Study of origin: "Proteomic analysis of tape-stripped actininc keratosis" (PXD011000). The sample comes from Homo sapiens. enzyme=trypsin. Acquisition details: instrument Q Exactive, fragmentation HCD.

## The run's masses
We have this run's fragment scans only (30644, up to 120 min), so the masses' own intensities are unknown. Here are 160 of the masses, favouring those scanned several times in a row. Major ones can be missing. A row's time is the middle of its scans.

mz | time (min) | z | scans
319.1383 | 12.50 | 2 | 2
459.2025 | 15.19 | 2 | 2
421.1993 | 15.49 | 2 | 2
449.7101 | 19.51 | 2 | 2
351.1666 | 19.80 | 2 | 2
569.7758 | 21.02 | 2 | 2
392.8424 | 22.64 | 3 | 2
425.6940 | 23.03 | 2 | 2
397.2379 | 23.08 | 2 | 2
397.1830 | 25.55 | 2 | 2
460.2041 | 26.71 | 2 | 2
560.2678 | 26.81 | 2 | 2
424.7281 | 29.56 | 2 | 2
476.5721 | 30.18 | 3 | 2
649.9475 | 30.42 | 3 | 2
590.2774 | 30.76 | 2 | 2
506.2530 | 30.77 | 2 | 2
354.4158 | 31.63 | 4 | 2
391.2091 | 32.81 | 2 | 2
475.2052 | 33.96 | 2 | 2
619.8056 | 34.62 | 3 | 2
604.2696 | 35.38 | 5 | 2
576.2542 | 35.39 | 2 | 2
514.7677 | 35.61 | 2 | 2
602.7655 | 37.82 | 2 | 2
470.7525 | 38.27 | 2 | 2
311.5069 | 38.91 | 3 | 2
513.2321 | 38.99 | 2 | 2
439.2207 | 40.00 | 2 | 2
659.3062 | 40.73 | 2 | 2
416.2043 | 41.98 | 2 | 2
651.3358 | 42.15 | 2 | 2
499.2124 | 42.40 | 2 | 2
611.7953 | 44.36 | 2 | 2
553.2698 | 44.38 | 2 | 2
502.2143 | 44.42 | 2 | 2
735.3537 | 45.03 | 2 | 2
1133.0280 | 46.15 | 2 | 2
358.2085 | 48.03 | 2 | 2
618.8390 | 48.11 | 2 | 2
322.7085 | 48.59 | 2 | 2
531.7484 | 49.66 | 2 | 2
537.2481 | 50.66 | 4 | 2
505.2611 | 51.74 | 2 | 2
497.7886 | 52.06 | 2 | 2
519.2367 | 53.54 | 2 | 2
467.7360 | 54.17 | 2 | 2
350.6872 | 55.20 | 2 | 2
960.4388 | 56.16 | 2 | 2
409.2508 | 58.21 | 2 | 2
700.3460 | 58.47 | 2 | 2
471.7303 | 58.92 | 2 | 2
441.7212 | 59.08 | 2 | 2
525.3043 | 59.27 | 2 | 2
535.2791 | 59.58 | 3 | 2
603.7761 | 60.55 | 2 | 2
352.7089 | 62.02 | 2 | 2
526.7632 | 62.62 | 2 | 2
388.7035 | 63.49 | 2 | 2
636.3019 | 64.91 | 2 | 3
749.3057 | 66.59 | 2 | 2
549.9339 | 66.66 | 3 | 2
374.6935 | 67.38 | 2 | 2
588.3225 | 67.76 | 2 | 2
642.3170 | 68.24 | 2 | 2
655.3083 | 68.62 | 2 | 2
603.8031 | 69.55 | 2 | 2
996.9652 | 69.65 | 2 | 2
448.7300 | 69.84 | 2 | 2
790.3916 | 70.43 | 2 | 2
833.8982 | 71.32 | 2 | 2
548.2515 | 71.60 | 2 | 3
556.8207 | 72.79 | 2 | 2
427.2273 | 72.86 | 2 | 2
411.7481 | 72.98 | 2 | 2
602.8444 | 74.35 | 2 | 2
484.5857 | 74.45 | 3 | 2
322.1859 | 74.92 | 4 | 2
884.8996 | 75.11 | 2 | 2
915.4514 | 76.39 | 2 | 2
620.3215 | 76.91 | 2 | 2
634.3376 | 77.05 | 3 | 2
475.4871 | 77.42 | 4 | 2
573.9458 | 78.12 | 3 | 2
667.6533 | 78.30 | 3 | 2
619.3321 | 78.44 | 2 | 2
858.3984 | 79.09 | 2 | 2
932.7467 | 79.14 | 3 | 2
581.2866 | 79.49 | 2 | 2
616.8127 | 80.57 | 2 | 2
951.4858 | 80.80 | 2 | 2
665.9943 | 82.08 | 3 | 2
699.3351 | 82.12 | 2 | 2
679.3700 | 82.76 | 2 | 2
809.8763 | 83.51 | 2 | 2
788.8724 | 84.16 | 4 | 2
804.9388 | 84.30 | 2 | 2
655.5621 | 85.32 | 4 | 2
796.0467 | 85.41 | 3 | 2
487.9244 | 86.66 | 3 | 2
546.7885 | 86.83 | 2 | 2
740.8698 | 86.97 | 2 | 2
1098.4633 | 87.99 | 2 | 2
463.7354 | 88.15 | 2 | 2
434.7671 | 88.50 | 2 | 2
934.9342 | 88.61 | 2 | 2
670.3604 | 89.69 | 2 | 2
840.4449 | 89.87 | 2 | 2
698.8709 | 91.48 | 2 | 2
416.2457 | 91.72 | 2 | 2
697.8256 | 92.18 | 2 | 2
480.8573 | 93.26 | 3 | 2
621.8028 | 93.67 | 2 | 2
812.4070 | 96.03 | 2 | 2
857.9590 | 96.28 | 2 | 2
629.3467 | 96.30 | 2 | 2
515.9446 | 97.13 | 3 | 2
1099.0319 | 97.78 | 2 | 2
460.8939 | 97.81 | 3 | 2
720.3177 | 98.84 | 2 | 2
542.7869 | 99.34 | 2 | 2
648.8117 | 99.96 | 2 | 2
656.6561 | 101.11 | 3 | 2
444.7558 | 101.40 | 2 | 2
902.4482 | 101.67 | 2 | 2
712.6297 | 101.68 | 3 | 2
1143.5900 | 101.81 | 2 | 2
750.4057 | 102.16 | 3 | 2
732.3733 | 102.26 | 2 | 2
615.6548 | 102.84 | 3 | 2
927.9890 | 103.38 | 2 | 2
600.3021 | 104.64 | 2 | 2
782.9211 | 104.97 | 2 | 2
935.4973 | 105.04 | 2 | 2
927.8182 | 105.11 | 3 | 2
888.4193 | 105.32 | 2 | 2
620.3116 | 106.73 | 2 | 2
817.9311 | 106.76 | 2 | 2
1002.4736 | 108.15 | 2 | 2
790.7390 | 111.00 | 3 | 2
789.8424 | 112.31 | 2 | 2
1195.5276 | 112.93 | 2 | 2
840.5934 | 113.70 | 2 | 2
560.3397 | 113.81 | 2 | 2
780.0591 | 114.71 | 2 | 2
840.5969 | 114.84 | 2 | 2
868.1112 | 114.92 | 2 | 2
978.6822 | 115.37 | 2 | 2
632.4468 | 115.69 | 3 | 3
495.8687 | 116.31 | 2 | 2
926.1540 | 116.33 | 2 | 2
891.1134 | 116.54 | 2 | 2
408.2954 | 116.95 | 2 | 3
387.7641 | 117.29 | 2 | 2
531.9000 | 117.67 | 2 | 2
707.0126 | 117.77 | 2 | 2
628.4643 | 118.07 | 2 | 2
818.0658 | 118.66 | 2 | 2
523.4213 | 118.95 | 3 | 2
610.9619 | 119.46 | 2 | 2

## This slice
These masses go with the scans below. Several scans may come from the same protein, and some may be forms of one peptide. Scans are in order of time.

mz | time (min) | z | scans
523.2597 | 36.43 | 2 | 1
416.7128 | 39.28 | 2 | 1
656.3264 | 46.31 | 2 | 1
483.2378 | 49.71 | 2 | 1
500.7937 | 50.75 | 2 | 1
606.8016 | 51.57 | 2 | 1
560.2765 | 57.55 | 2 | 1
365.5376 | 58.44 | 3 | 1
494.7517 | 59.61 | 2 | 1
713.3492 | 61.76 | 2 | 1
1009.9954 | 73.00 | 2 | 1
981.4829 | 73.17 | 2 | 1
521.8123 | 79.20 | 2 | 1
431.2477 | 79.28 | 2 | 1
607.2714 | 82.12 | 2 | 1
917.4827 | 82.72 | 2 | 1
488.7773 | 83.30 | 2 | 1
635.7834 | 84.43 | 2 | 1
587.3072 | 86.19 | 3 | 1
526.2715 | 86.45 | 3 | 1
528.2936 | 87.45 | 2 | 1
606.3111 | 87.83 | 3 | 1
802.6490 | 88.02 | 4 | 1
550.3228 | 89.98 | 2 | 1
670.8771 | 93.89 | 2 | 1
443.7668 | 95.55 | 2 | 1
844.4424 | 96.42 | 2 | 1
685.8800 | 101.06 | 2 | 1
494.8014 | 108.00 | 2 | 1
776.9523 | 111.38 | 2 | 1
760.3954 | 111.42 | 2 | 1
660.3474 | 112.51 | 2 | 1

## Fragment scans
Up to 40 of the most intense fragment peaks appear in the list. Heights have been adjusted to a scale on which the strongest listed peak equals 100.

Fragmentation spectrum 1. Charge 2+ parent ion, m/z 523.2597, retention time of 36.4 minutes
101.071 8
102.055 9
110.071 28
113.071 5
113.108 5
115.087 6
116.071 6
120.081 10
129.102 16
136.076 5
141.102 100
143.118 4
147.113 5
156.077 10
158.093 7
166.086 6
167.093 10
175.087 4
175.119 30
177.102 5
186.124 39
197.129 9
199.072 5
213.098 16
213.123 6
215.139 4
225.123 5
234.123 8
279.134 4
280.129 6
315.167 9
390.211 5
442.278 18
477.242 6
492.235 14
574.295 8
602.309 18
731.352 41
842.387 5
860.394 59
Annotated peaks:
* 175.12 = y1 +R
* 442.28 = y4 +PAV
* 602.31 = y5 +C(+57.02)
* 731.35 = y6 +E
* 860.39 = y7 +E
* 186.12 = b1 +(+57.02)-K
* 315.17 = b2 +E
* 158.09 = y1-NH3
* 842.39 = y7-H2O
* 102.06 = imm E
Peptide candidates:
#1 (+57.02)-KEEC(+57.02)PAVR | highly likely, 85%
#2 K(+57.02)EEC(+57.02)PAVR | less likely, 5%
The site of the modification is ambiguous.

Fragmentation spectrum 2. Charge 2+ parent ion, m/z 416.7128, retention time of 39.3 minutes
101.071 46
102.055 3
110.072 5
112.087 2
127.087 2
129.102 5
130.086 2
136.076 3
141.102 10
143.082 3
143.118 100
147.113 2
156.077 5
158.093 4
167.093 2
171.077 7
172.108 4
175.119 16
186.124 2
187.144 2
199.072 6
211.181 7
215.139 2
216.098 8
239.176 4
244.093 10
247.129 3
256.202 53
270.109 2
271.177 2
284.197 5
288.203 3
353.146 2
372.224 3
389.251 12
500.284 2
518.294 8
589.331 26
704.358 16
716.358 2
Annotated peaks:
* 175.12 = y1 +R
* 288.20 = y2 +L
* 389.25 = y3 +T
* 518.29 = y4 +E
* 589.33 = y5 +A
* 704.36 = y6 +D
* 244.09 = b2 +(+57.02)-AD
* 158.09 = y1-NH3
* 271.18 = y2-NH3
* 372.22 = y3-NH3
* 500.28 = y4-H2O
* 101.07 = a1
* 216.10 = a2
* 102.06 = imm E
* 112.09 = imm R-NH3
Peptide candidates:
#1 (+57.02)-ADAETLR | highly likely, 90%

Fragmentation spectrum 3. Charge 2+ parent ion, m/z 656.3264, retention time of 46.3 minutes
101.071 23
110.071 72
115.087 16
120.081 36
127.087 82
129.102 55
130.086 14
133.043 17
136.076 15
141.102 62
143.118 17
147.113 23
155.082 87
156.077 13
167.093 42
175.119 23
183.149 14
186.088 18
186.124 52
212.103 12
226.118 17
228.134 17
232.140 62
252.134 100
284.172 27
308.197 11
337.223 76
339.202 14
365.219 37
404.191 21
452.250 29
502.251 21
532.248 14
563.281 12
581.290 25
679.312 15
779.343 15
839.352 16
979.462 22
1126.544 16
Annotated peaks:
* 147.11 = y1 +K
* 284.17 = y2 +H
* 779.34 = y6
* 979.46 = y8 +SI
* 186.12 = b1 +(+57.02)-K
* 129.10 = y1-H2O
* 130.09 = y1-NH3
* 101.07 = imm Q
* 110.07 = imm H
* 120.08 = imm F
Peptide candidates:
#1 (+57.02)-KFSIHDQDHK | about even, 60%
#2 K(+57.02)FSIHDQDHK | less likely, 25%
The site of the modification is ambiguous.

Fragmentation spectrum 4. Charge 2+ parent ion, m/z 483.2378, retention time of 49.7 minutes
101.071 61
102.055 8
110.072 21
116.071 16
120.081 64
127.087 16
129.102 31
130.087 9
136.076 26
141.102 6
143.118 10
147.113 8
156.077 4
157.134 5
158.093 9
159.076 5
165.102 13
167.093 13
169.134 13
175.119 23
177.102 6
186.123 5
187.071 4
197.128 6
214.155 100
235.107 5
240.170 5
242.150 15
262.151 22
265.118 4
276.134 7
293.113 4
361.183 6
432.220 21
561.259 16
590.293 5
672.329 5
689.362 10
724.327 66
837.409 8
Annotated peaks:
* 175.12 = y1 +R
* 361.18 = y3 +GE
* 432.22 = y4 +A
* 561.26 = y5 +E
* 724.33 = y6 +Y
* 837.41 = y7 +L
* 242.15 = b2 +(+57.02)-AL
* 158.09 = y1-NH3
* 101.07 = a1
* 214.16 = a2
* 159.08 = int GE-CO
* 187.07 = int GE
* 265.12 = int YE-CO
* 293.11 = int YE
* 102.06 = imm E
* 136.08 = imm Y
Peptide candidates:
#1 (+57.02)-ALYEAGER | highly likely, 85%

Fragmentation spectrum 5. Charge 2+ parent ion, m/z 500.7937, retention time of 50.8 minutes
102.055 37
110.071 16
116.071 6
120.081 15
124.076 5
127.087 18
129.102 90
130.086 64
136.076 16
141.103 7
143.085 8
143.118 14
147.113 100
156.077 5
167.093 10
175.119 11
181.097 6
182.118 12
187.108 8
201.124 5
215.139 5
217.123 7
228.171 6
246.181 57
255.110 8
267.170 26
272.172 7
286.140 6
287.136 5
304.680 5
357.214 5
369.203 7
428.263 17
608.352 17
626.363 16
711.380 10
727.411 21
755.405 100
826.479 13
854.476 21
Annotated peaks:
* 147.11 = y1 +K
* 246.18 = y2 +V
* 428.26 = b3 +(+57.02)-RLT
* 626.36 = b5 +PT
* 755.41 = b6 +E
* 854.48 = b7 +V
* 129.10 = y1-H2O
* 130.09 = y1-NH3
* 228.17 = y2-H2O
* 357.21 = y3-H2O
* 608.35 = b5-H2O
* 304.68 = b5-H2O^2
* 369.20 = b6-H2O^2
* 727.41 = a6
* 826.48 = a7
* 215.14 = int LT
* 102.06 = imm E
Peptide candidates:
#1 (+57.02)-RLTPTEVK | about even, 60%

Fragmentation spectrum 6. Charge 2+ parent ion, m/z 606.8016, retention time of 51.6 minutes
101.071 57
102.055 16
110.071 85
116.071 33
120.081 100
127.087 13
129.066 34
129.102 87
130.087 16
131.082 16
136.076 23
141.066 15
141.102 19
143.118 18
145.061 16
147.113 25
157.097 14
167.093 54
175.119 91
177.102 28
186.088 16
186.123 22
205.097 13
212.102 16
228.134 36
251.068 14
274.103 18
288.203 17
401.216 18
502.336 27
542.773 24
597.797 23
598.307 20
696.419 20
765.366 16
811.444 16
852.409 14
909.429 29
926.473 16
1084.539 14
Annotated peaks:
* 175.12 = y1 +R
* 288.20 = y2 +I
* 502.34 = y4 +TL
* 696.42 = y5 +H(+57.02)
* 811.44 = y6 +D
* 926.47 = y7 +D
* 1084.54 = y9 +GT
* 542.77 = y9^2
* 129.07 = b2 +GA
* 186.09 = b3 +G
* 101.07 = a2
* 597.80 = p-H2O^2
* 274.10 = int GTD
* 110.07 = imm H
Peptide candidates:
#1 GAGTDDH(+57.02)TLIR | more likely than not, 75%

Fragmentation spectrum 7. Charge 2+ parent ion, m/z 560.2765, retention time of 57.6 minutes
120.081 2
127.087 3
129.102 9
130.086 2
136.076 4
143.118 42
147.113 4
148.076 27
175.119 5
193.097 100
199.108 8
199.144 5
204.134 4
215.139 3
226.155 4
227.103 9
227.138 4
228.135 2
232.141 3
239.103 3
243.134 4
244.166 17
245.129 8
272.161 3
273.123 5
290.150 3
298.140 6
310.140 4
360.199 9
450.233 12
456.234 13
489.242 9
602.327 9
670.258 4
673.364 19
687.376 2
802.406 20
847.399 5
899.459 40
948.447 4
Annotated peaks:
* 175.12 = y1 +R
* 232.14 = y2 +G
* 360.20 = y3 +Q
* 489.24 = y4 +E
* 602.33 = y5 +L
* 673.36 = y6 +A
* 802.41 = y7 +E
* 899.46 = y8 +P
* 450.23 = y8^2
* 193.10 = a1
* 290.15 = a2
* 199.11 = int PE-CO
* 215.14 = int LE-CO
* 227.10 = int PE
* 243.13 = int LE
* 298.14 = int PEA
* 136.08 = imm Y
Peptide candidates:
#1 (+57.02)-YPEALEQGR | highly likely, 85%

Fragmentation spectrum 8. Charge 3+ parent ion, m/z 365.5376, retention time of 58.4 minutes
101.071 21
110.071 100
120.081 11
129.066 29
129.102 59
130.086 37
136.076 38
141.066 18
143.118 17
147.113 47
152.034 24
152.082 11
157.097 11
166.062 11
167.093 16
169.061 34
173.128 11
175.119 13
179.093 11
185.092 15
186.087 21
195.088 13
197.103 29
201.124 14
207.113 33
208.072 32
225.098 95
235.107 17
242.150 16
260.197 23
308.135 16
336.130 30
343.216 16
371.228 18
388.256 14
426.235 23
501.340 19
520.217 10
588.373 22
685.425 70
Annotated peaks:
* 147.11 = y1 +K
* 260.20 = y2 +L
* 388.26 = y3 +Q
* 501.34 = y4 +L
* 588.37 = y5 +S
* 685.43 = y6 +P
* 343.22 = y6^2
* 186.09 = b2 +GQ
* 129.10 = y1-H2O
* 130.09 = y1-NH3
* 371.23 = y3-NH3
* 169.06 = b2-NH3
* 426.24 = int PSLQ
* 101.07 = imm Q
* 110.07 = imm H
Peptide candidates:
#1 GQSHPSLQLK | almost certain, 99%

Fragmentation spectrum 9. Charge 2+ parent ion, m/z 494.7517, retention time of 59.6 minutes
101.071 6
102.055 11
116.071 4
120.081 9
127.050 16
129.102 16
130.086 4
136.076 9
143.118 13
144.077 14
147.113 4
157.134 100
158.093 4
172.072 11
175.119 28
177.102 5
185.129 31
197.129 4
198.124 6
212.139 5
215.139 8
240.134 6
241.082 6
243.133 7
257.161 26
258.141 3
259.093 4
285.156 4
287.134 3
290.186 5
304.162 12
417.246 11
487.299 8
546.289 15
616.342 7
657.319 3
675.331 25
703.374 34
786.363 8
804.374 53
Annotated peaks:
* 175.12 = y1 +R
* 304.16 = y2 +E
* 417.25 = y3 +I
* 546.29 = y4 +E
* 675.33 = y5 +E
* 804.37 = y6 +E
* 185.13 = b2 +AL
* 158.09 = y1-NH3
* 287.13 = y2-NH3
* 657.32 = y5-H2O
* 786.36 = y6-H2O
* 157.13 = a2
* 215.14 = int LE-CO
* 241.08 = int EE-H2O
* 243.13 = int LE
* 259.09 = int EE
* 102.06 = imm E
Peptide candidates:
#1 ALEEEIER | almost certain, 99%

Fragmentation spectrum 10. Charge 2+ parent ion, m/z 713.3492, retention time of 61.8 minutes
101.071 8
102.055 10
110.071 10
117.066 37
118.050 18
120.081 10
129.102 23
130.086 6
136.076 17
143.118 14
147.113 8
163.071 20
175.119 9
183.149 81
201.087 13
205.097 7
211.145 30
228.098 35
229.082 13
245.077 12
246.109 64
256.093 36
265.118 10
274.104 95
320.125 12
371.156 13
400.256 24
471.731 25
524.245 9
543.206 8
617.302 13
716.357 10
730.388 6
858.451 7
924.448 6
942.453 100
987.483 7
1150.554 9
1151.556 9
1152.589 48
Annotated peaks:
* 147.11 = y1 +K
* 400.26 = y4 +GPV
* 716.36 = y7 +SND
* 942.45 = y9 +PE
* 471.73 = y9^2
* 1152.59 = y11 +PI
* 274.10 = b2 +(+57.02)-SE
* 371.16 = b3 +P
* 129.10 = y1-H2O
* 130.09 = y1-NH3
* 924.45 = y9-H2O
* 256.09 = b2-H2O
* 117.07 = a1
* 246.11 = a2
* 183.15 = int PI-CO
* 211.15 = int PI
* 543.21 = int PESND
* 102.06 = imm E
Peptide candidates:
#1 (+57.02)-SEPIPESNDGPVK | more likely than not, 70%

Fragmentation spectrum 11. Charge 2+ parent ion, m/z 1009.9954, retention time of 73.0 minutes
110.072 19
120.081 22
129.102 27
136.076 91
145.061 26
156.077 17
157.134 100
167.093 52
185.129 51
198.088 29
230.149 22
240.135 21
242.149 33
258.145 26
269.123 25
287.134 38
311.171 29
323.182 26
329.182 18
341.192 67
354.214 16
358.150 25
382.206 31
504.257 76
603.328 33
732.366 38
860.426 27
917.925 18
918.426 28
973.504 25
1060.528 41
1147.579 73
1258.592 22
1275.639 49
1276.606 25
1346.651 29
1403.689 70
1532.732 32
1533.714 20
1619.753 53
Annotated peaks:
* 341.19 = y2 +H(+57.02)K
* 504.26 = y3 +Y
* 603.33 = y4 +V
* 732.37 = y5 +E
* 860.43 = y6 +Q
* 973.50 = y7 +L
* 1060.53 = y8 +S
* 1147.58 = y9 +S
* 1275.64 = y10 +Q
* 1346.65 = y11 +A
* 1403.69 = y12 +G
* 1532.73 = y13 +E
* 1619.75 = y14 +S
* 917.93 = y17^2 +GSA
* 185.13 = b2 +AI
* 242.15 = b3 +G
* 329.18 = b4 +S
* 129.10 = y1-H2O
* 323.18 = y2-H2O
* 1258.59 = y10-NH3
* 311.17 = b4-H2O
* 382.21 = b5-H2O
* 157.13 = a2
* 145.06 = int GS
* 240.14 = int IGS-H2O
* 258.15 = int IGS
* 269.12 = int AQS-H2O
* 287.13 = int AQS
* 358.15 = int YH(+57.02)
* 110.07 = imm H
* 136.08 = imm Y
* 918.43 = y17^2 iso1
Peptide candidates:
#1 AIGSASEGAQSSLQEVYH(+57.02)K | more likely than not, 75%

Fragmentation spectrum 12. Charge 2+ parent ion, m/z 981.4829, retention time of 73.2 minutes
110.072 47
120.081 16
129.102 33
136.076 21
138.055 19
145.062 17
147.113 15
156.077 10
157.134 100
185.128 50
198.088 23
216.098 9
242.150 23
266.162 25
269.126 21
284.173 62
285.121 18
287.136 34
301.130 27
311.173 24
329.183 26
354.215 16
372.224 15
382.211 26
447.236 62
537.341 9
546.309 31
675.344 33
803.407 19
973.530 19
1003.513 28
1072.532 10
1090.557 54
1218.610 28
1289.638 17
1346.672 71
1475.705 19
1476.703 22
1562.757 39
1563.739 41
Annotated peaks:
* 147.11 = y1 +K
* 284.17 = y2 +H
* 447.24 = y3 +Y
* 546.31 = y4 +V
* 675.34 = y5 +E
* 803.41 = y6 +Q
* 1003.51 = y8 +SL
* 1090.56 = y9 +S
* 1218.61 = y10 +Q
* 1289.64 = y11 +A
* 1346.67 = y12 +G
* 1475.71 = y13 +E
* 1562.76 = y14 +S
* 185.13 = b2 +AI
* 242.15 = b3 +G
* 329.18 = b4 +S
* 129.10 = y1-H2O
* 266.16 = y2-H2O
* 1072.53 = y9-H2O
* 311.17 = b4-H2O
* 382.21 = b5-H2O
* 157.13 = a2
* 145.06 = int GS
* 198.09 = int QS-H2O
* 216.10 = int QS
* 269.13 = int AQS-H2O
* 287.14 = int AQS
* 301.13 = int YH
* 110.07 = imm H
* 136.08 = imm Y
* 1476.70 = y13 iso1
Peptide candidates:
#1 AIGSASEGAQSSLQEVYHK | almost certain, 99%

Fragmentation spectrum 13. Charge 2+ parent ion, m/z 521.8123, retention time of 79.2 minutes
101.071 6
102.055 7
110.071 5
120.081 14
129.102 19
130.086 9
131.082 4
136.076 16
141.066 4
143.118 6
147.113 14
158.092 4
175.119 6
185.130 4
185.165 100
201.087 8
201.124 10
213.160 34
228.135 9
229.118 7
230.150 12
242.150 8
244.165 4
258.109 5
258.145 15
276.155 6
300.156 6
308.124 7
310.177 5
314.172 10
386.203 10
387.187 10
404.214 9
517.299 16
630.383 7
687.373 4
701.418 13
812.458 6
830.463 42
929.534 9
Annotated peaks:
* 147.11 = y1 +K
* 276.16 = y2 +E
* 404.21 = y3 +Q
* 517.30 = y4 +L
* 630.38 = y5 +I
* 701.42 = y6 +A
* 830.46 = y7 +E
* 929.53 = y8 +V
* 213.16 = b2 +IV
* 129.10 = y1-H2O
* 130.09 = y1-NH3
* 258.15 = y2-H2O
* 386.20 = y3-H2O
* 387.19 = y3-NH3
* 812.46 = y7-H2O
* 185.17 = a2
* 185.13 = int AI
* 201.09 = int EA
* 201.12 = int VE-CO
* 229.12 = int VE
* 242.15 = int LQ
* 258.11 = int QE
* 300.16 = int VEA
* 314.17 = int EAI
* 101.07 = imm Q
* 102.06 = imm E
Peptide candidates:
#1 IVEAILQEK | almost certain, 99%

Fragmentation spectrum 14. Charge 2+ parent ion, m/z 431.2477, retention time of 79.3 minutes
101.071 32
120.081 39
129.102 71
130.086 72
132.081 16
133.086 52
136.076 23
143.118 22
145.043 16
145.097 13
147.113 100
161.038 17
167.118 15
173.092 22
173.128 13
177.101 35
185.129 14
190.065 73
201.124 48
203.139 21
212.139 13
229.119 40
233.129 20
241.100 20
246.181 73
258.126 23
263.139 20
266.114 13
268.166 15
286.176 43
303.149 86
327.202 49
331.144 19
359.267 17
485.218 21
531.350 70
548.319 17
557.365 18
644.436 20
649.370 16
Annotated peaks:
* 147.11 = y1 +K
* 246.18 = y2 +V
* 359.27 = y3 +I
* 531.35 = y5 +TA
* 644.44 = y6 +L
* 331.14 = b2 +(+57.02)-C(+57.02)L
* 129.10 = y1-H2O
* 130.09 = y1-NH3
* 485.22 = b4-H2O
* 190.07 = a1
* 303.15 = a2
* 145.10 = int TA-CO
* 173.09 = int TA
* 185.13 = int AI
* 268.17 = int LTA-H2O
* 286.18 = int LTA
Peptide candidates:
#1 (+57.02)-C(+57.02)LTAIVK | more likely than not, 75%

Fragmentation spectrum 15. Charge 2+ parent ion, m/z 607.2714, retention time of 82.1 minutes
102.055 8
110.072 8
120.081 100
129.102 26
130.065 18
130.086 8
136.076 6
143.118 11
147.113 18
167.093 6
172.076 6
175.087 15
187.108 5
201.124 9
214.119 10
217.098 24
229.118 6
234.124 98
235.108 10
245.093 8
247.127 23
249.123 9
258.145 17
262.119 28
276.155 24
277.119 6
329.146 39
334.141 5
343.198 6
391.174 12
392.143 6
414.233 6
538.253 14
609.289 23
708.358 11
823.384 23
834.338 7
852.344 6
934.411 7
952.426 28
Annotated peaks:
* 147.11 = y1 +K
* 276.16 = y2 +E
* 538.25 = y4 +FD
* 609.29 = y5 +A
* 708.36 = y6 +V
* 823.38 = y7 +D
* 952.43 = y8 +E
* 262.12 = b2 +NF
* 129.10 = y1-H2O
* 130.09 = y1-NH3
* 258.15 = y2-H2O
* 934.41 = y8-H2O
* 245.09 = b2-NH3
* 234.12 = a2
* 249.12 = int FE-CO
* 277.12 = int FE
* 334.14 = int AFD
* 392.14 = int FED
* 102.06 = imm E
* 120.08 = imm F
Peptide candidates:
#1 NFEDVAFDEK | almost certain, 99%

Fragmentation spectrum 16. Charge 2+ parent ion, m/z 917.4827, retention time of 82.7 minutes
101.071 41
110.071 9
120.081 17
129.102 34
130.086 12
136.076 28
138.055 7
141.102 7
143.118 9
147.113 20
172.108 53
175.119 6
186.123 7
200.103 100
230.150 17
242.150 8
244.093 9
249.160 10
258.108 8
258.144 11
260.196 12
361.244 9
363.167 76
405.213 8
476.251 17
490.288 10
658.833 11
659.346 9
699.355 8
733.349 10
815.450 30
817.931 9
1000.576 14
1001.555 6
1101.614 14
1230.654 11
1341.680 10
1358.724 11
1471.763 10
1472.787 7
Annotated peaks:
* 147.11 = y1 +K
* 260.20 = y2 +L
* 361.24 = y3 +T
* 490.29 = y4 +E
* 815.45 = y7 +PLD
* 1000.58 = y9 +GK
* 1101.61 = y10 +T
* 1230.65 = y11 +E
* 1358.72 = y12 +Q
* 817.93 = y14^2 +YL
* 200.10 = b2 +(+57.02)-AA
* 363.17 = b3 +Y
* 476.25 = b4 +L
* 733.35 = b6 +QE
* 129.10 = y1-H2O
* 130.09 = y1-NH3
* 1341.68 = y12-NH3
* 101.07 = a1
* 172.11 = a2
* 186.12 = int GK
* 242.15 = int LQ
* 258.11 = int QE
* 405.21 = int YLQ
* 136.08 = imm Y
Peptide candidates:
#1 (+57.02)-AAYLQETGKPLDETLK | more likely than not, 75%

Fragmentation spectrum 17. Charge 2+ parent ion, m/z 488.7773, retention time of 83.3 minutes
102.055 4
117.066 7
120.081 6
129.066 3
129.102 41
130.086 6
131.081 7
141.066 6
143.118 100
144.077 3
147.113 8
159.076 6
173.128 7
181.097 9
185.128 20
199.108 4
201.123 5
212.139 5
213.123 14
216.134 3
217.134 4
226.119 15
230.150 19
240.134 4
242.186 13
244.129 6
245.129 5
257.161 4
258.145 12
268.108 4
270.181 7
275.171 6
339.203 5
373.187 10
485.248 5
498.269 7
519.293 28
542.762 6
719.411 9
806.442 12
Annotated peaks:
* 147.11 = y1 +K
* 275.17 = y2 +Q
* 519.29 = y4 +PF
* 719.41 = y6 +SL
* 806.44 = y7 +S
* 258.15 = b2 +(+57.02)-LS
* 129.10 = y1-H2O
* 130.09 = y1-NH3
* 257.16 = y2-H2O
* 240.13 = b2-H2O
* 143.12 = a1
* 230.15 = a2
* 173.13 = int SL-CO
* 201.12 = int SL
* 217.13 = int PF-CO
* 245.13 = int PF
* 373.19 = int PFQ
* 120.08 = imm F
Peptide candidates:
#1 (+57.02)-LSSLPFQK | highly likely, 85%

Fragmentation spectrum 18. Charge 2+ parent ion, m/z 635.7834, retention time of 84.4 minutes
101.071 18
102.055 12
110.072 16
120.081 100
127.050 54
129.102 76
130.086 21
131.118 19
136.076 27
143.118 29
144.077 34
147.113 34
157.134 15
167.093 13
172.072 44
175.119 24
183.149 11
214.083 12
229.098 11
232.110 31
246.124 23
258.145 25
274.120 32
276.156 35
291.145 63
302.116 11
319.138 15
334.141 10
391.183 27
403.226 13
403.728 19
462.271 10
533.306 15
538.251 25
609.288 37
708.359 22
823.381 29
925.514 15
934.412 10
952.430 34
Against scan 15, the neutral mass is about 57.02 Da heavier. Shared peaks include that scan's y1, y2, y4, y5, y6, y7 and y8. Shifted by that mass: scan 15's b2 to 319.14.
Annotated peaks:
* 147.11 = y1 +K
* 276.16 = y2 +E
* 391.18 = y3 +D
* 538.25 = y4 +F
* 609.29 = y5 +A
* 708.36 = y6 +V
* 823.38 = y7 +D
* 952.43 = y8 +E
* 172.07 = b1 +(+57.02)-N
* 319.14 = b2 +F
* 129.10 = y1-H2O
* 130.09 = y1-NH3
* 258.15 = y2-H2O
* 934.41 = y8-H2O
* 302.12 = b2-NH3
* 144.08 = a1
* 291.15 = a2
* 334.14 = int AFD
* 102.06 = imm E
* 120.08 = imm F
Peptide candidates:
#1 (+57.02)-NFEDVAFDEK | highly likely, 85%

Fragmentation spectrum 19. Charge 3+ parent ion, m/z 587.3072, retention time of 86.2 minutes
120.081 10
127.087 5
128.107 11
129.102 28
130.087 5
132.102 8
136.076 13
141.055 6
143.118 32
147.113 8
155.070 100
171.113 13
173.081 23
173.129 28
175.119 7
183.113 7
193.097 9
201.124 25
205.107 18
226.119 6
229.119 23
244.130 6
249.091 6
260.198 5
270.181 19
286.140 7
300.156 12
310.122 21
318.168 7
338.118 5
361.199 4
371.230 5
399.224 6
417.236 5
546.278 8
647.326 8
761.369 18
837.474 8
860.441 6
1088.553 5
Annotated peaks:
* 175.12 = y1 +R
* 361.20 = y2 +W
* 546.28 = y4 +AN
* 647.33 = y5 +T
* 761.37 = y6 +N
* 860.44 = y7 +V
* 1088.55 = y9 +DL
* 201.12 = b2 +VT
* 183.11 = b2-H2O
* 173.13 = a2
Peptide candidates:
#1 VTVEDKDLVNTANWR | almost certain, 99%

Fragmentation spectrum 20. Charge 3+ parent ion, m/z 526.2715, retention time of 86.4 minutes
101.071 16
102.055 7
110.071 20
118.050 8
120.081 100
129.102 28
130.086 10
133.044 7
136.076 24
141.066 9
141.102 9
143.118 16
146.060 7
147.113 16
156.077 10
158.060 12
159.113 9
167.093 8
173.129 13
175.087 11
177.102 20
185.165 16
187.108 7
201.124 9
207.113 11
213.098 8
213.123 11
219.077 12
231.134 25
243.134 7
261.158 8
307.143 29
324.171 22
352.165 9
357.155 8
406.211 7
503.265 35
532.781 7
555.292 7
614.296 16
Annotated peaks:
* 147.11 = y1 +K
* 307.14 = y2 +C(+57.02)
* 406.21 = y3 +V
* 503.27 = y4 +P
* 129.10 = y1-H2O
* 130.09 = y1-NH3
* 614.30 = y5-NH3
* 101.07 = imm Q
* 102.06 = imm E
* 110.07 = imm H
* 120.08 = imm F
* 133.04 = imm C(cam)
Peptide candidates:
#1 KH(+57.02)IEFSFQPVC(+57.02)K | less likely, 25%
#2 (+57.02)-KHIEFSFQPVC(+57.02)K | less likely, 5%
The site of the modification is ambiguous.

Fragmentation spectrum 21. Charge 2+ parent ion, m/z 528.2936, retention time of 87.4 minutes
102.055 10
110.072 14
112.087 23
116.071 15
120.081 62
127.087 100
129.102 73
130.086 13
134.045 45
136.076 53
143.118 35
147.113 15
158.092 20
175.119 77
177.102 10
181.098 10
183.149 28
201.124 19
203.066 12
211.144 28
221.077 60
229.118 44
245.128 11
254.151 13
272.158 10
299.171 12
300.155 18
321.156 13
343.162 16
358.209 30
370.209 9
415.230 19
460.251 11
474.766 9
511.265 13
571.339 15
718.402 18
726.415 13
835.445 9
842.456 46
Annotated peaks:
* 175.12 = y1 +R
* 842.46 = y6
* 571.34 = b4
* 718.40 = b5 +F
* 158.09 = y1-NH3
* 321.16 = y2-NH3
* 112.09 = imm R-NH3
* 120.08 = imm F
* 136.08 = imm Y
Peptide candidates:
#1 (+57.02)-RPFIFYR | more likely than not, 80%

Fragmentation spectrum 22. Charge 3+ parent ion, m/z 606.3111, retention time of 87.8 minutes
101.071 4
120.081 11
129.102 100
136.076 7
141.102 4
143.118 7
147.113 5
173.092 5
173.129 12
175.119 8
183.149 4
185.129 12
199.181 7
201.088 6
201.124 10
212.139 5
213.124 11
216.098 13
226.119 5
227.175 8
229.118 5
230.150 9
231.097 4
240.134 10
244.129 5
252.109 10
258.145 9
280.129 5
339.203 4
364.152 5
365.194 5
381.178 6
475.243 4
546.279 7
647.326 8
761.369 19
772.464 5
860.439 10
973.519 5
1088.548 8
Compared with scan 19, this peptide measures about 57.01 Da heavier. Shared peaks include that scan's y1, y4, y5, y6, y7 and y9.
Annotated peaks:
* 175.12 = y1 +R
* 475.24 = y3 +NW
* 546.28 = y4 +A
* 647.33 = y5 +T
* 761.37 = y6 +N
* 860.44 = y7 +V
* 973.52 = y8 +L
* 1088.55 = y9 +D
* 258.15 = b2 +(+57.02)-VT
* 365.19 = b6^2
* 240.13 = b2-H2O
* 339.20 = b3-H2O
* 129.10 = a1
* 230.15 = a2
* 173.09 = int TA
* 173.13 = int TV-CO
* 201.12 = int TV
* 216.10 = int NT
* 229.12 = int VE
* 244.13 = int DK
Peptide candidates:
#1 (+57.02)-VTVEDKDLVNTANWR | more likely than not, 70%

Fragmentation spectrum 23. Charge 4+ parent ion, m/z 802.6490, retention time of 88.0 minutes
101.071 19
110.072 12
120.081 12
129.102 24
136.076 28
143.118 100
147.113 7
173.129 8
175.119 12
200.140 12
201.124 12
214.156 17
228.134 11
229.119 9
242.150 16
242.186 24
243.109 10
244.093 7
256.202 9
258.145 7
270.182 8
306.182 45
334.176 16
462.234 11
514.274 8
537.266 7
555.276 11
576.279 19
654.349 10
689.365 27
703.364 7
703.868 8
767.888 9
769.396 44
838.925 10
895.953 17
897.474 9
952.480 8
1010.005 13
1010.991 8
Annotated peaks:
* 175.12 = y1 +R
* 514.27 = y5
* 769.40 = y8 +PSA
* 703.36 = y14^2
* 767.89 = y15^2 +E
* 838.93 = y17^2 +AA
* 895.95 = y18^2 +N
* 952.48 = y19^2 +L
* 1010.01 = y20^2 +D
* 334.18 = b2 +(+57.02)-IY
* 462.23 = b3 +Q
* 576.28 = b4 +N
* 689.37 = b5 +I
* 143.12 = a1
* 306.18 = a2
* 173.13 = int SL-CO
* 200.14 = int NI-CO
* 201.12 = int SL
* 214.16 = int IQ-CO
* 228.13 = int NI
* 229.12 = int LD
* 242.15 = int IQ
* 243.11 = int QN
* 244.09 = int QD
* 258.15 = int GSL
* 101.07 = imm Q
* 110.07 = imm H
* 136.08 = imm Y
* 703.87 = y14^2 iso1
Peptide candidates:
#1 (+57.02)-IYQNIQDGSLDLNAAESGVQHKPSAPQGGR | about even, 40%

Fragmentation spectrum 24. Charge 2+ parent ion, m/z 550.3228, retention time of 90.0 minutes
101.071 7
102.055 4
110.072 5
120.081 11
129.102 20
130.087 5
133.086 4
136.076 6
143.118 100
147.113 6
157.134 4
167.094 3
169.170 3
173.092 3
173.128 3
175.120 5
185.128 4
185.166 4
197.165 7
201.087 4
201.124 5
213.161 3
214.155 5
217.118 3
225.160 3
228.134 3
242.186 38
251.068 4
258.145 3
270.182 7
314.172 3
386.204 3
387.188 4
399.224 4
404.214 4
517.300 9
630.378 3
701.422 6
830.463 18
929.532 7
Against scan 13, the neutral mass is about 57.02 Da heavier. Recurring here: that scan's y1, y3, y4, y5, y6, y7 and y8. Shifted by that mass: that scan's b2 to 270.18.
Annotated peaks:
* 147.11 = y1 +K
* 404.21 = y3 +QE
* 517.30 = y4 +L
* 630.38 = y5 +I
* 701.42 = y6 +A
* 830.46 = y7 +E
* 929.53 = y8 +V
* 270.18 = b2 +(+57.02)-IV
* 399.22 = b3 +E
* 129.10 = y1-H2O
* 130.09 = y1-NH3
* 258.15 = y2-H2O
* 386.20 = y3-H2O
* 387.19 = y3-NH3
* 143.12 = a1
* 242.19 = a2
* 157.13 = int AI-CO
* 173.09 = int EA-CO
* 185.13 = int AI
* 201.09 = int EA
* 314.17 = int EAI
* 101.07 = imm Q
* 102.06 = imm E
Peptide candidates:
#1 (+57.02)-IVEAILQEK | highly likely, 90%

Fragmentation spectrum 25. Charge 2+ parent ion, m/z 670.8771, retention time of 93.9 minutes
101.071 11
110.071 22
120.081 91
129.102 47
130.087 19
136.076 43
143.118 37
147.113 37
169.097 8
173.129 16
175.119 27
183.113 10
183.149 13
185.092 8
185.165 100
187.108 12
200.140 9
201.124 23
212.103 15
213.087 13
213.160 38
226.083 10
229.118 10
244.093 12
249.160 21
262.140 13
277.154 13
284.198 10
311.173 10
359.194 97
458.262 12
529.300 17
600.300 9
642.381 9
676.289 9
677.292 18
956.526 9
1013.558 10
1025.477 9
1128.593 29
Annotated peaks:
* 147.11 = y1 +K
* 262.14 = y2 +D
* 359.19 = y3 +P
* 458.26 = y4 +V
* 529.30 = y5 +A
* 642.38 = y6 +I
* 1013.56 = y10
* 1128.59 = y11 +D
* 213.16 = b2 +VL
* 129.10 = y1-H2O
* 130.09 = y1-NH3
* 185.17 = a2
* 185.09 = int PD-CO
* 201.12 = int LD-CO
* 213.09 = int PD
* 229.12 = int LD
* 284.20 = int IAV
Peptide candidates:
#1 VLDSGNLIAVPDK | almost certain, 99%

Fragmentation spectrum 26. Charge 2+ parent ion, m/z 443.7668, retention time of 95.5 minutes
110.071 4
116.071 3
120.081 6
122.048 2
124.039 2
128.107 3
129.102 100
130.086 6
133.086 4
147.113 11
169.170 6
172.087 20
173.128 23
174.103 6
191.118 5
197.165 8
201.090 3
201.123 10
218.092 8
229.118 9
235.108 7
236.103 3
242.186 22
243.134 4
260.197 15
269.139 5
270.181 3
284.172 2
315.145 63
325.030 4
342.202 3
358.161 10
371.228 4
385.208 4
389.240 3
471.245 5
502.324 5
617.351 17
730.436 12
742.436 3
Annotated peaks:
* 147.11 = y1 +K
* 260.20 = y2 +L
* 389.24 = y3 +E
* 502.32 = y4 +L
* 617.35 = y5 +D
* 730.44 = y6 +L
* 270.18 = b2 +(+57.02)-VL
* 385.21 = b3 +D
* 130.09 = y1-NH3
* 371.23 = y3-H2O
* 129.10 = a1
* 242.19 = a2
* 201.12 = int LD-CO
* 229.12 = int LD
* 243.13 = int LE
* 342.20 = int LDL
* 358.16 = int DLE
* 471.25 = int LDLE
Peptide candidates:
#1 (+57.02)-VLDLELK | highly likely, 90%

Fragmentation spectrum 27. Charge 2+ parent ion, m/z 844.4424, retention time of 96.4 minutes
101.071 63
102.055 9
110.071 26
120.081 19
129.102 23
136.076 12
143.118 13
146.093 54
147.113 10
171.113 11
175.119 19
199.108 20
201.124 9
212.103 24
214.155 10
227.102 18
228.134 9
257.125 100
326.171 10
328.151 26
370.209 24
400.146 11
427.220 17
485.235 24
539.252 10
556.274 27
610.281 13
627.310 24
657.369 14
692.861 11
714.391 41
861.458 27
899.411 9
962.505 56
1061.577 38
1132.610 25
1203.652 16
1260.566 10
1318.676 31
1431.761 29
Annotated peaks:
* 175.12 = y1 +R
* 657.37 = y6
* 714.39 = y7 +G
* 861.46 = y8 +F
* 962.51 = y9 +T
* 1061.58 = y10 +V
* 1132.61 = y11 +A
* 1203.65 = y12 +A
* 1318.68 = y13 +D
* 1431.76 = y14 +L
* 257.13 = b2 +(+57.02)-AQ
* 370.21 = b3 +L
* 485.24 = b4 +D
* 556.27 = b5 +A
* 627.31 = b6 +A
* 539.25 = b5-NH3
* 610.28 = b6-NH3
* 101.07 = a1
* 143.12 = int AV-CO
* 171.11 = int AV
* 201.12 = int VT
* 228.13 = int QV
* 120.08 = imm F
Peptide candidates:
#1 (+57.02)-AQLDAAVTFGPSQVAR | more likely than not, 65%

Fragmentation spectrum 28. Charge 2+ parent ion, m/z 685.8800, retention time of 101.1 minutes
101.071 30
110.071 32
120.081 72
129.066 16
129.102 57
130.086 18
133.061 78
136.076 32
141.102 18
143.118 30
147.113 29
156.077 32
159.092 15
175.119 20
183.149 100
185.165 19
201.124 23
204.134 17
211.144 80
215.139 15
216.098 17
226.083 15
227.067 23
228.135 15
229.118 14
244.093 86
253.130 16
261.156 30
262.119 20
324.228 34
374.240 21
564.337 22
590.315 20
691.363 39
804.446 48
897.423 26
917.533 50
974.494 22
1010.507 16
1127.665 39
Annotated peaks:
* 147.11 = y1 +K
* 204.13 = y2 +G
* 590.32 = y5 +SE(+57.02)L
* 691.36 = y6 +T
* 804.45 = y7 +L
* 917.53 = y8 +I
* 1127.67 = y10 +PI
* 564.34 = y10^2
* 244.09 = b2 +DQ
* 129.10 = y1-H2O
* 130.09 = y1-NH3
* 226.08 = b2-H2O
* 227.07 = b2-NH3
* 216.10 = a2
* 324.23 = int PII
* 101.07 = imm Q
Peptide candidates:
#1 DQPIILTSE(+57.02)LGK | less likely, 25%

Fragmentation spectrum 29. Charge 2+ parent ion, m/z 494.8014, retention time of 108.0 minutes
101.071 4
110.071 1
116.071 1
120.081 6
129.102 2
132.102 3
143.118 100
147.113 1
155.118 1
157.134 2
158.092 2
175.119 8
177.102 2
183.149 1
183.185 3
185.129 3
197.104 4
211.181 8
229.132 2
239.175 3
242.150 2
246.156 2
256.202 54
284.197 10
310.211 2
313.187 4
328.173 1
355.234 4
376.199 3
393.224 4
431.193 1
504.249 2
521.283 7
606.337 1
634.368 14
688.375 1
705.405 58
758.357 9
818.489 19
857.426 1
Annotated peaks:
* 175.12 = y1 +R
* 246.16 = y2 +A
* 393.22 = y3 +F
* 521.28 = y4 +Q
* 634.37 = y5 +L
* 705.41 = y6 +A
* 818.49 = y7 +L
* 284.20 = b2 +(+57.02)-LL
* 355.23 = b3 +A
* 158.09 = y1-NH3
* 229.13 = y2-NH3
* 376.20 = y3-NH3
* 688.38 = y6-NH3
* 143.12 = a1
* 256.20 = a2
* 157.13 = int LA-CO
* 185.13 = int LA
* 242.15 = int LQ
* 313.19 = int ALQ
* 101.07 = imm Q
* 120.08 = imm F
Peptide candidates:
#1 (+57.02)-LLALQFAR | highly likely, 90%

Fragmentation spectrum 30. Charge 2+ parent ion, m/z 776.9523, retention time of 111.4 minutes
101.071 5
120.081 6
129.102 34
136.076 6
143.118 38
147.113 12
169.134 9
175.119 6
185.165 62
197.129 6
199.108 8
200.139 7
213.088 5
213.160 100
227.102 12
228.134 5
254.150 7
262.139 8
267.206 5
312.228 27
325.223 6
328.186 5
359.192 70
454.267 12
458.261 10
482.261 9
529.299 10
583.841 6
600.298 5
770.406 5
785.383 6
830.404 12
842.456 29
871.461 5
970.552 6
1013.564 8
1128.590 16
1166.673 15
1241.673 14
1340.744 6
Compared with scan 25, the neutral mass is about 212.15 Da heavier. The peaks in common include that scan's b2, y1, y2, y3, y4, y5, y10 and y11.
Annotated peaks:
* 147.11 = y1 +K
* 262.14 = y2 +D
* 359.19 = y3 +P
* 458.26 = y4 +V
* 529.30 = y5 +A
* 1013.56 = y10
* 1128.59 = y11 +D
* 1241.67 = y12 +L
* 1340.74 = y13 +V
* 213.16 = b2 +VL
* 312.23 = b3 +V
* 129.10 = y1-H2O
* 185.17 = a2
* 169.13 = int VP-CO
* 197.13 = int VP
* 200.14 = int NL-CO
* 213.09 = int PD
* 228.13 = int NL
* 328.19 = int VLD
Peptide candidates:
#1 VLVLDSGNLIAVPDK | almost certain, 99%

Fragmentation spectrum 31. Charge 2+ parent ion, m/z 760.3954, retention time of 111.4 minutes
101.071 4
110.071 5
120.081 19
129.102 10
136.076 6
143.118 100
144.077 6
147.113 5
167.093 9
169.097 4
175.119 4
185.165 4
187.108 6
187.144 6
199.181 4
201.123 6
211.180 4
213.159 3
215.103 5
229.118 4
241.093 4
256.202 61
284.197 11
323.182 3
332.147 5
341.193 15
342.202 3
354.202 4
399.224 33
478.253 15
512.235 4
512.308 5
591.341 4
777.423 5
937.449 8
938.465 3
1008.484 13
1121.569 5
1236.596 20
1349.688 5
Annotated peaks:
* 147.11 = y1 +K
* 777.42 = y7
* 1008.48 = y9 +C(+57.02)A
* 1121.57 = y10 +I
* 1236.60 = y11 +D
* 1349.69 = y12 +L
* 284.20 = b2 +(+57.02)-LL
* 399.22 = b3 +D
* 512.31 = b4 +I
* 129.10 = y1-H2O
* 143.12 = a1
* 256.20 = a2
* 201.12 = int LD-CO
* 229.12 = int LD
* 342.20 = int LDI
Peptide candidates:
#1 (+57.02)-LLDIC(+57.02)AAM(+15.99)GLLEK | highly likely, 85%

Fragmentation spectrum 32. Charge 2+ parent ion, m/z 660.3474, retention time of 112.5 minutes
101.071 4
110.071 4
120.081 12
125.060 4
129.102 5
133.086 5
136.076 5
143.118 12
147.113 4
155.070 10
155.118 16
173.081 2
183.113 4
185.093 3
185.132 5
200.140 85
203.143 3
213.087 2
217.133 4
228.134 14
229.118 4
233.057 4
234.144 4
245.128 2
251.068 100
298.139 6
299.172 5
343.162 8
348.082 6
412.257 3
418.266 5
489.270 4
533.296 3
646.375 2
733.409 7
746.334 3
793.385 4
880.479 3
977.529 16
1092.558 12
Annotated peaks:
* 147.11 = y1 +K
* 234.14 = y2 +S
* 418.27 = y4 +AL
* 533.30 = y5 +D
* 646.38 = y6 +L
* 733.41 = y7 +S
* 880.48 = y8 +F
* 977.53 = y9 +P
* 489.27 = y9^2
* 1092.56 = y10 +D
* 228.13 = b2 +(+57.02)-GI
* 343.16 = b3 +D
* 129.10 = y1-H2O
* 200.14 = a2
* 185.09 = int DP-CO
* 213.09 = int DP
* 217.13 = int PF-CO
* 229.12 = int ID
* 245.13 = int PF
* 120.08 = imm F
Peptide candidates:
#1 (+57.02)-GIDPFSLDALSK | more likely than not, 65%

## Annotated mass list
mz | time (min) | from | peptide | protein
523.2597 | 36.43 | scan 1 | (+57.02)-KEEC(+57.02)PAVR (site uncertain) | P4HB
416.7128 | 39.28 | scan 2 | (+57.02)-ADAETLR | ANXA5
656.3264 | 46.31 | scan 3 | (+57.02)-KFSIHDQDHK (site uncertain) | IL37
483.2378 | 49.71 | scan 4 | (+57.02)-ALYEAGER | ANXA1
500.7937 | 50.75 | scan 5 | (+57.02)-RLTPTEVK (uncertain) | PSMA2, if the peptide is right
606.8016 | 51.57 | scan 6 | GAGTDDH(+57.02)TLIR (uncertain) | ANXA5, if the peptide is right
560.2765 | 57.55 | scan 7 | (+57.02)-YPEALEQGR | IL36G
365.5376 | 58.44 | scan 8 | GQSHPSLQLK | IL37
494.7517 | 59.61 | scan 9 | ALEEEIER | HMOX1
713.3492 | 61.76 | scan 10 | (+57.02)-SEPIPESNDGPVK (uncertain) | PDIA3, if the peptide is right
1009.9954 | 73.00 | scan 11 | AIGSASEGAQSSLQEVYH(+57.02)K (uncertain) | PSMA5, if the peptide is right
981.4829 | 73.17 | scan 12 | AIGSASEGAQSSLQEVYHK | PSMA5
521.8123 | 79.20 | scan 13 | IVEAILQEK | SDR16C5
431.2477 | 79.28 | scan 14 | (+57.02)-C(+57.02)LTAIVK (uncertain) | ANXA1, if the peptide is right
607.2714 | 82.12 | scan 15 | NFEDVAFDEK | P4HB
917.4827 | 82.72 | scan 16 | (+57.02)-AAYLQETGKPLDETLK (uncertain) | ANXA1, if the peptide is right
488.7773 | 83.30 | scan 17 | (+57.02)-LSSLPFQK | NUTF2
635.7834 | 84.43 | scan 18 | (+57.02)-NFEDVAFDEK | P4HB
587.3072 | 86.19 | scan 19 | VTVEDKDLVNTANWR | DSC2
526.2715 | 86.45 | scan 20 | KH(+57.02)IEFSFQPVC(+57.02)K (only a guess) | IL37, if the peptide is right
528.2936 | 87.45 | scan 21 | (+57.02)-RPFIFYR (uncertain) | IL37, if the peptide is right
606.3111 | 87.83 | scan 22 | (+57.02)-VTVEDKDLVNTANWR (uncertain) | DSC2, if the peptide is right
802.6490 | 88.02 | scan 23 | (+57.02)-IYQNIQDGSLDLNAAESGVQHKPSAPQGGR (only a guess) | RAB14, if the peptide is right
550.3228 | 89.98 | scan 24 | (+57.02)-IVEAILQEK | SDR16C5
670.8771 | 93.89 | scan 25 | VLDSGNLIAVPDK | IL37
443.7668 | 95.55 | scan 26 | (+57.02)-VLDLELK | ANXA1
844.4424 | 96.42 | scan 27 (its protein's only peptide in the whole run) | (+57.02)-AQLDAAVTFGPSQVAR (uncertain) | ARSA, if the peptide is right (rests on one peptide)
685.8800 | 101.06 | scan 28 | DQPIILTSE(+57.02)LGK (only a guess) | IL36G, if the peptide is right
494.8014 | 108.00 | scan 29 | (+57.02)-LLALQFAR | SDR16C5
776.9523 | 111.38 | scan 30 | VLVLDSGNLIAVPDK | IL37
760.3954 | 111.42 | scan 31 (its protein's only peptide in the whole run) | (+57.02)-LLDIC(+57.02)AAM(+15.99)GLLEK | ASMTL (rests on one peptide)
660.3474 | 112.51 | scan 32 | (+57.02)-GIDPFSLDALSK (uncertain) | CCT6A, if the peptide is right

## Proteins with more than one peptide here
- Scans 1, 15 and 18: 2 peptides of Protein disulfide-isomerase (P4HB, P07237). These scans cover residues 309-316 and 376-385 of its 508 residues.
- Scans 3, 8, 25 and 30: 4 peptides of Interleukin-37 (IL37, Q9NZH6). These scans cover residues 59-83 and 127-136 of its 218 residues. Scans 20 and 21 may belong here too.
- Scans 4 and 26: 2 peptides of Annexin A1 (ANXA1, P04083). These scans cover residues 205-212 and 251-257 of its 346 residues. Scans 14 and 16 may belong here too.
- Scans 13, 24 and 29: 2 peptides of Epidermal retinol dehydrogenase 2 (SDR16C5, Q8N3Y7). These scans cover residues 55-62 and 254-262 of its 309 residues.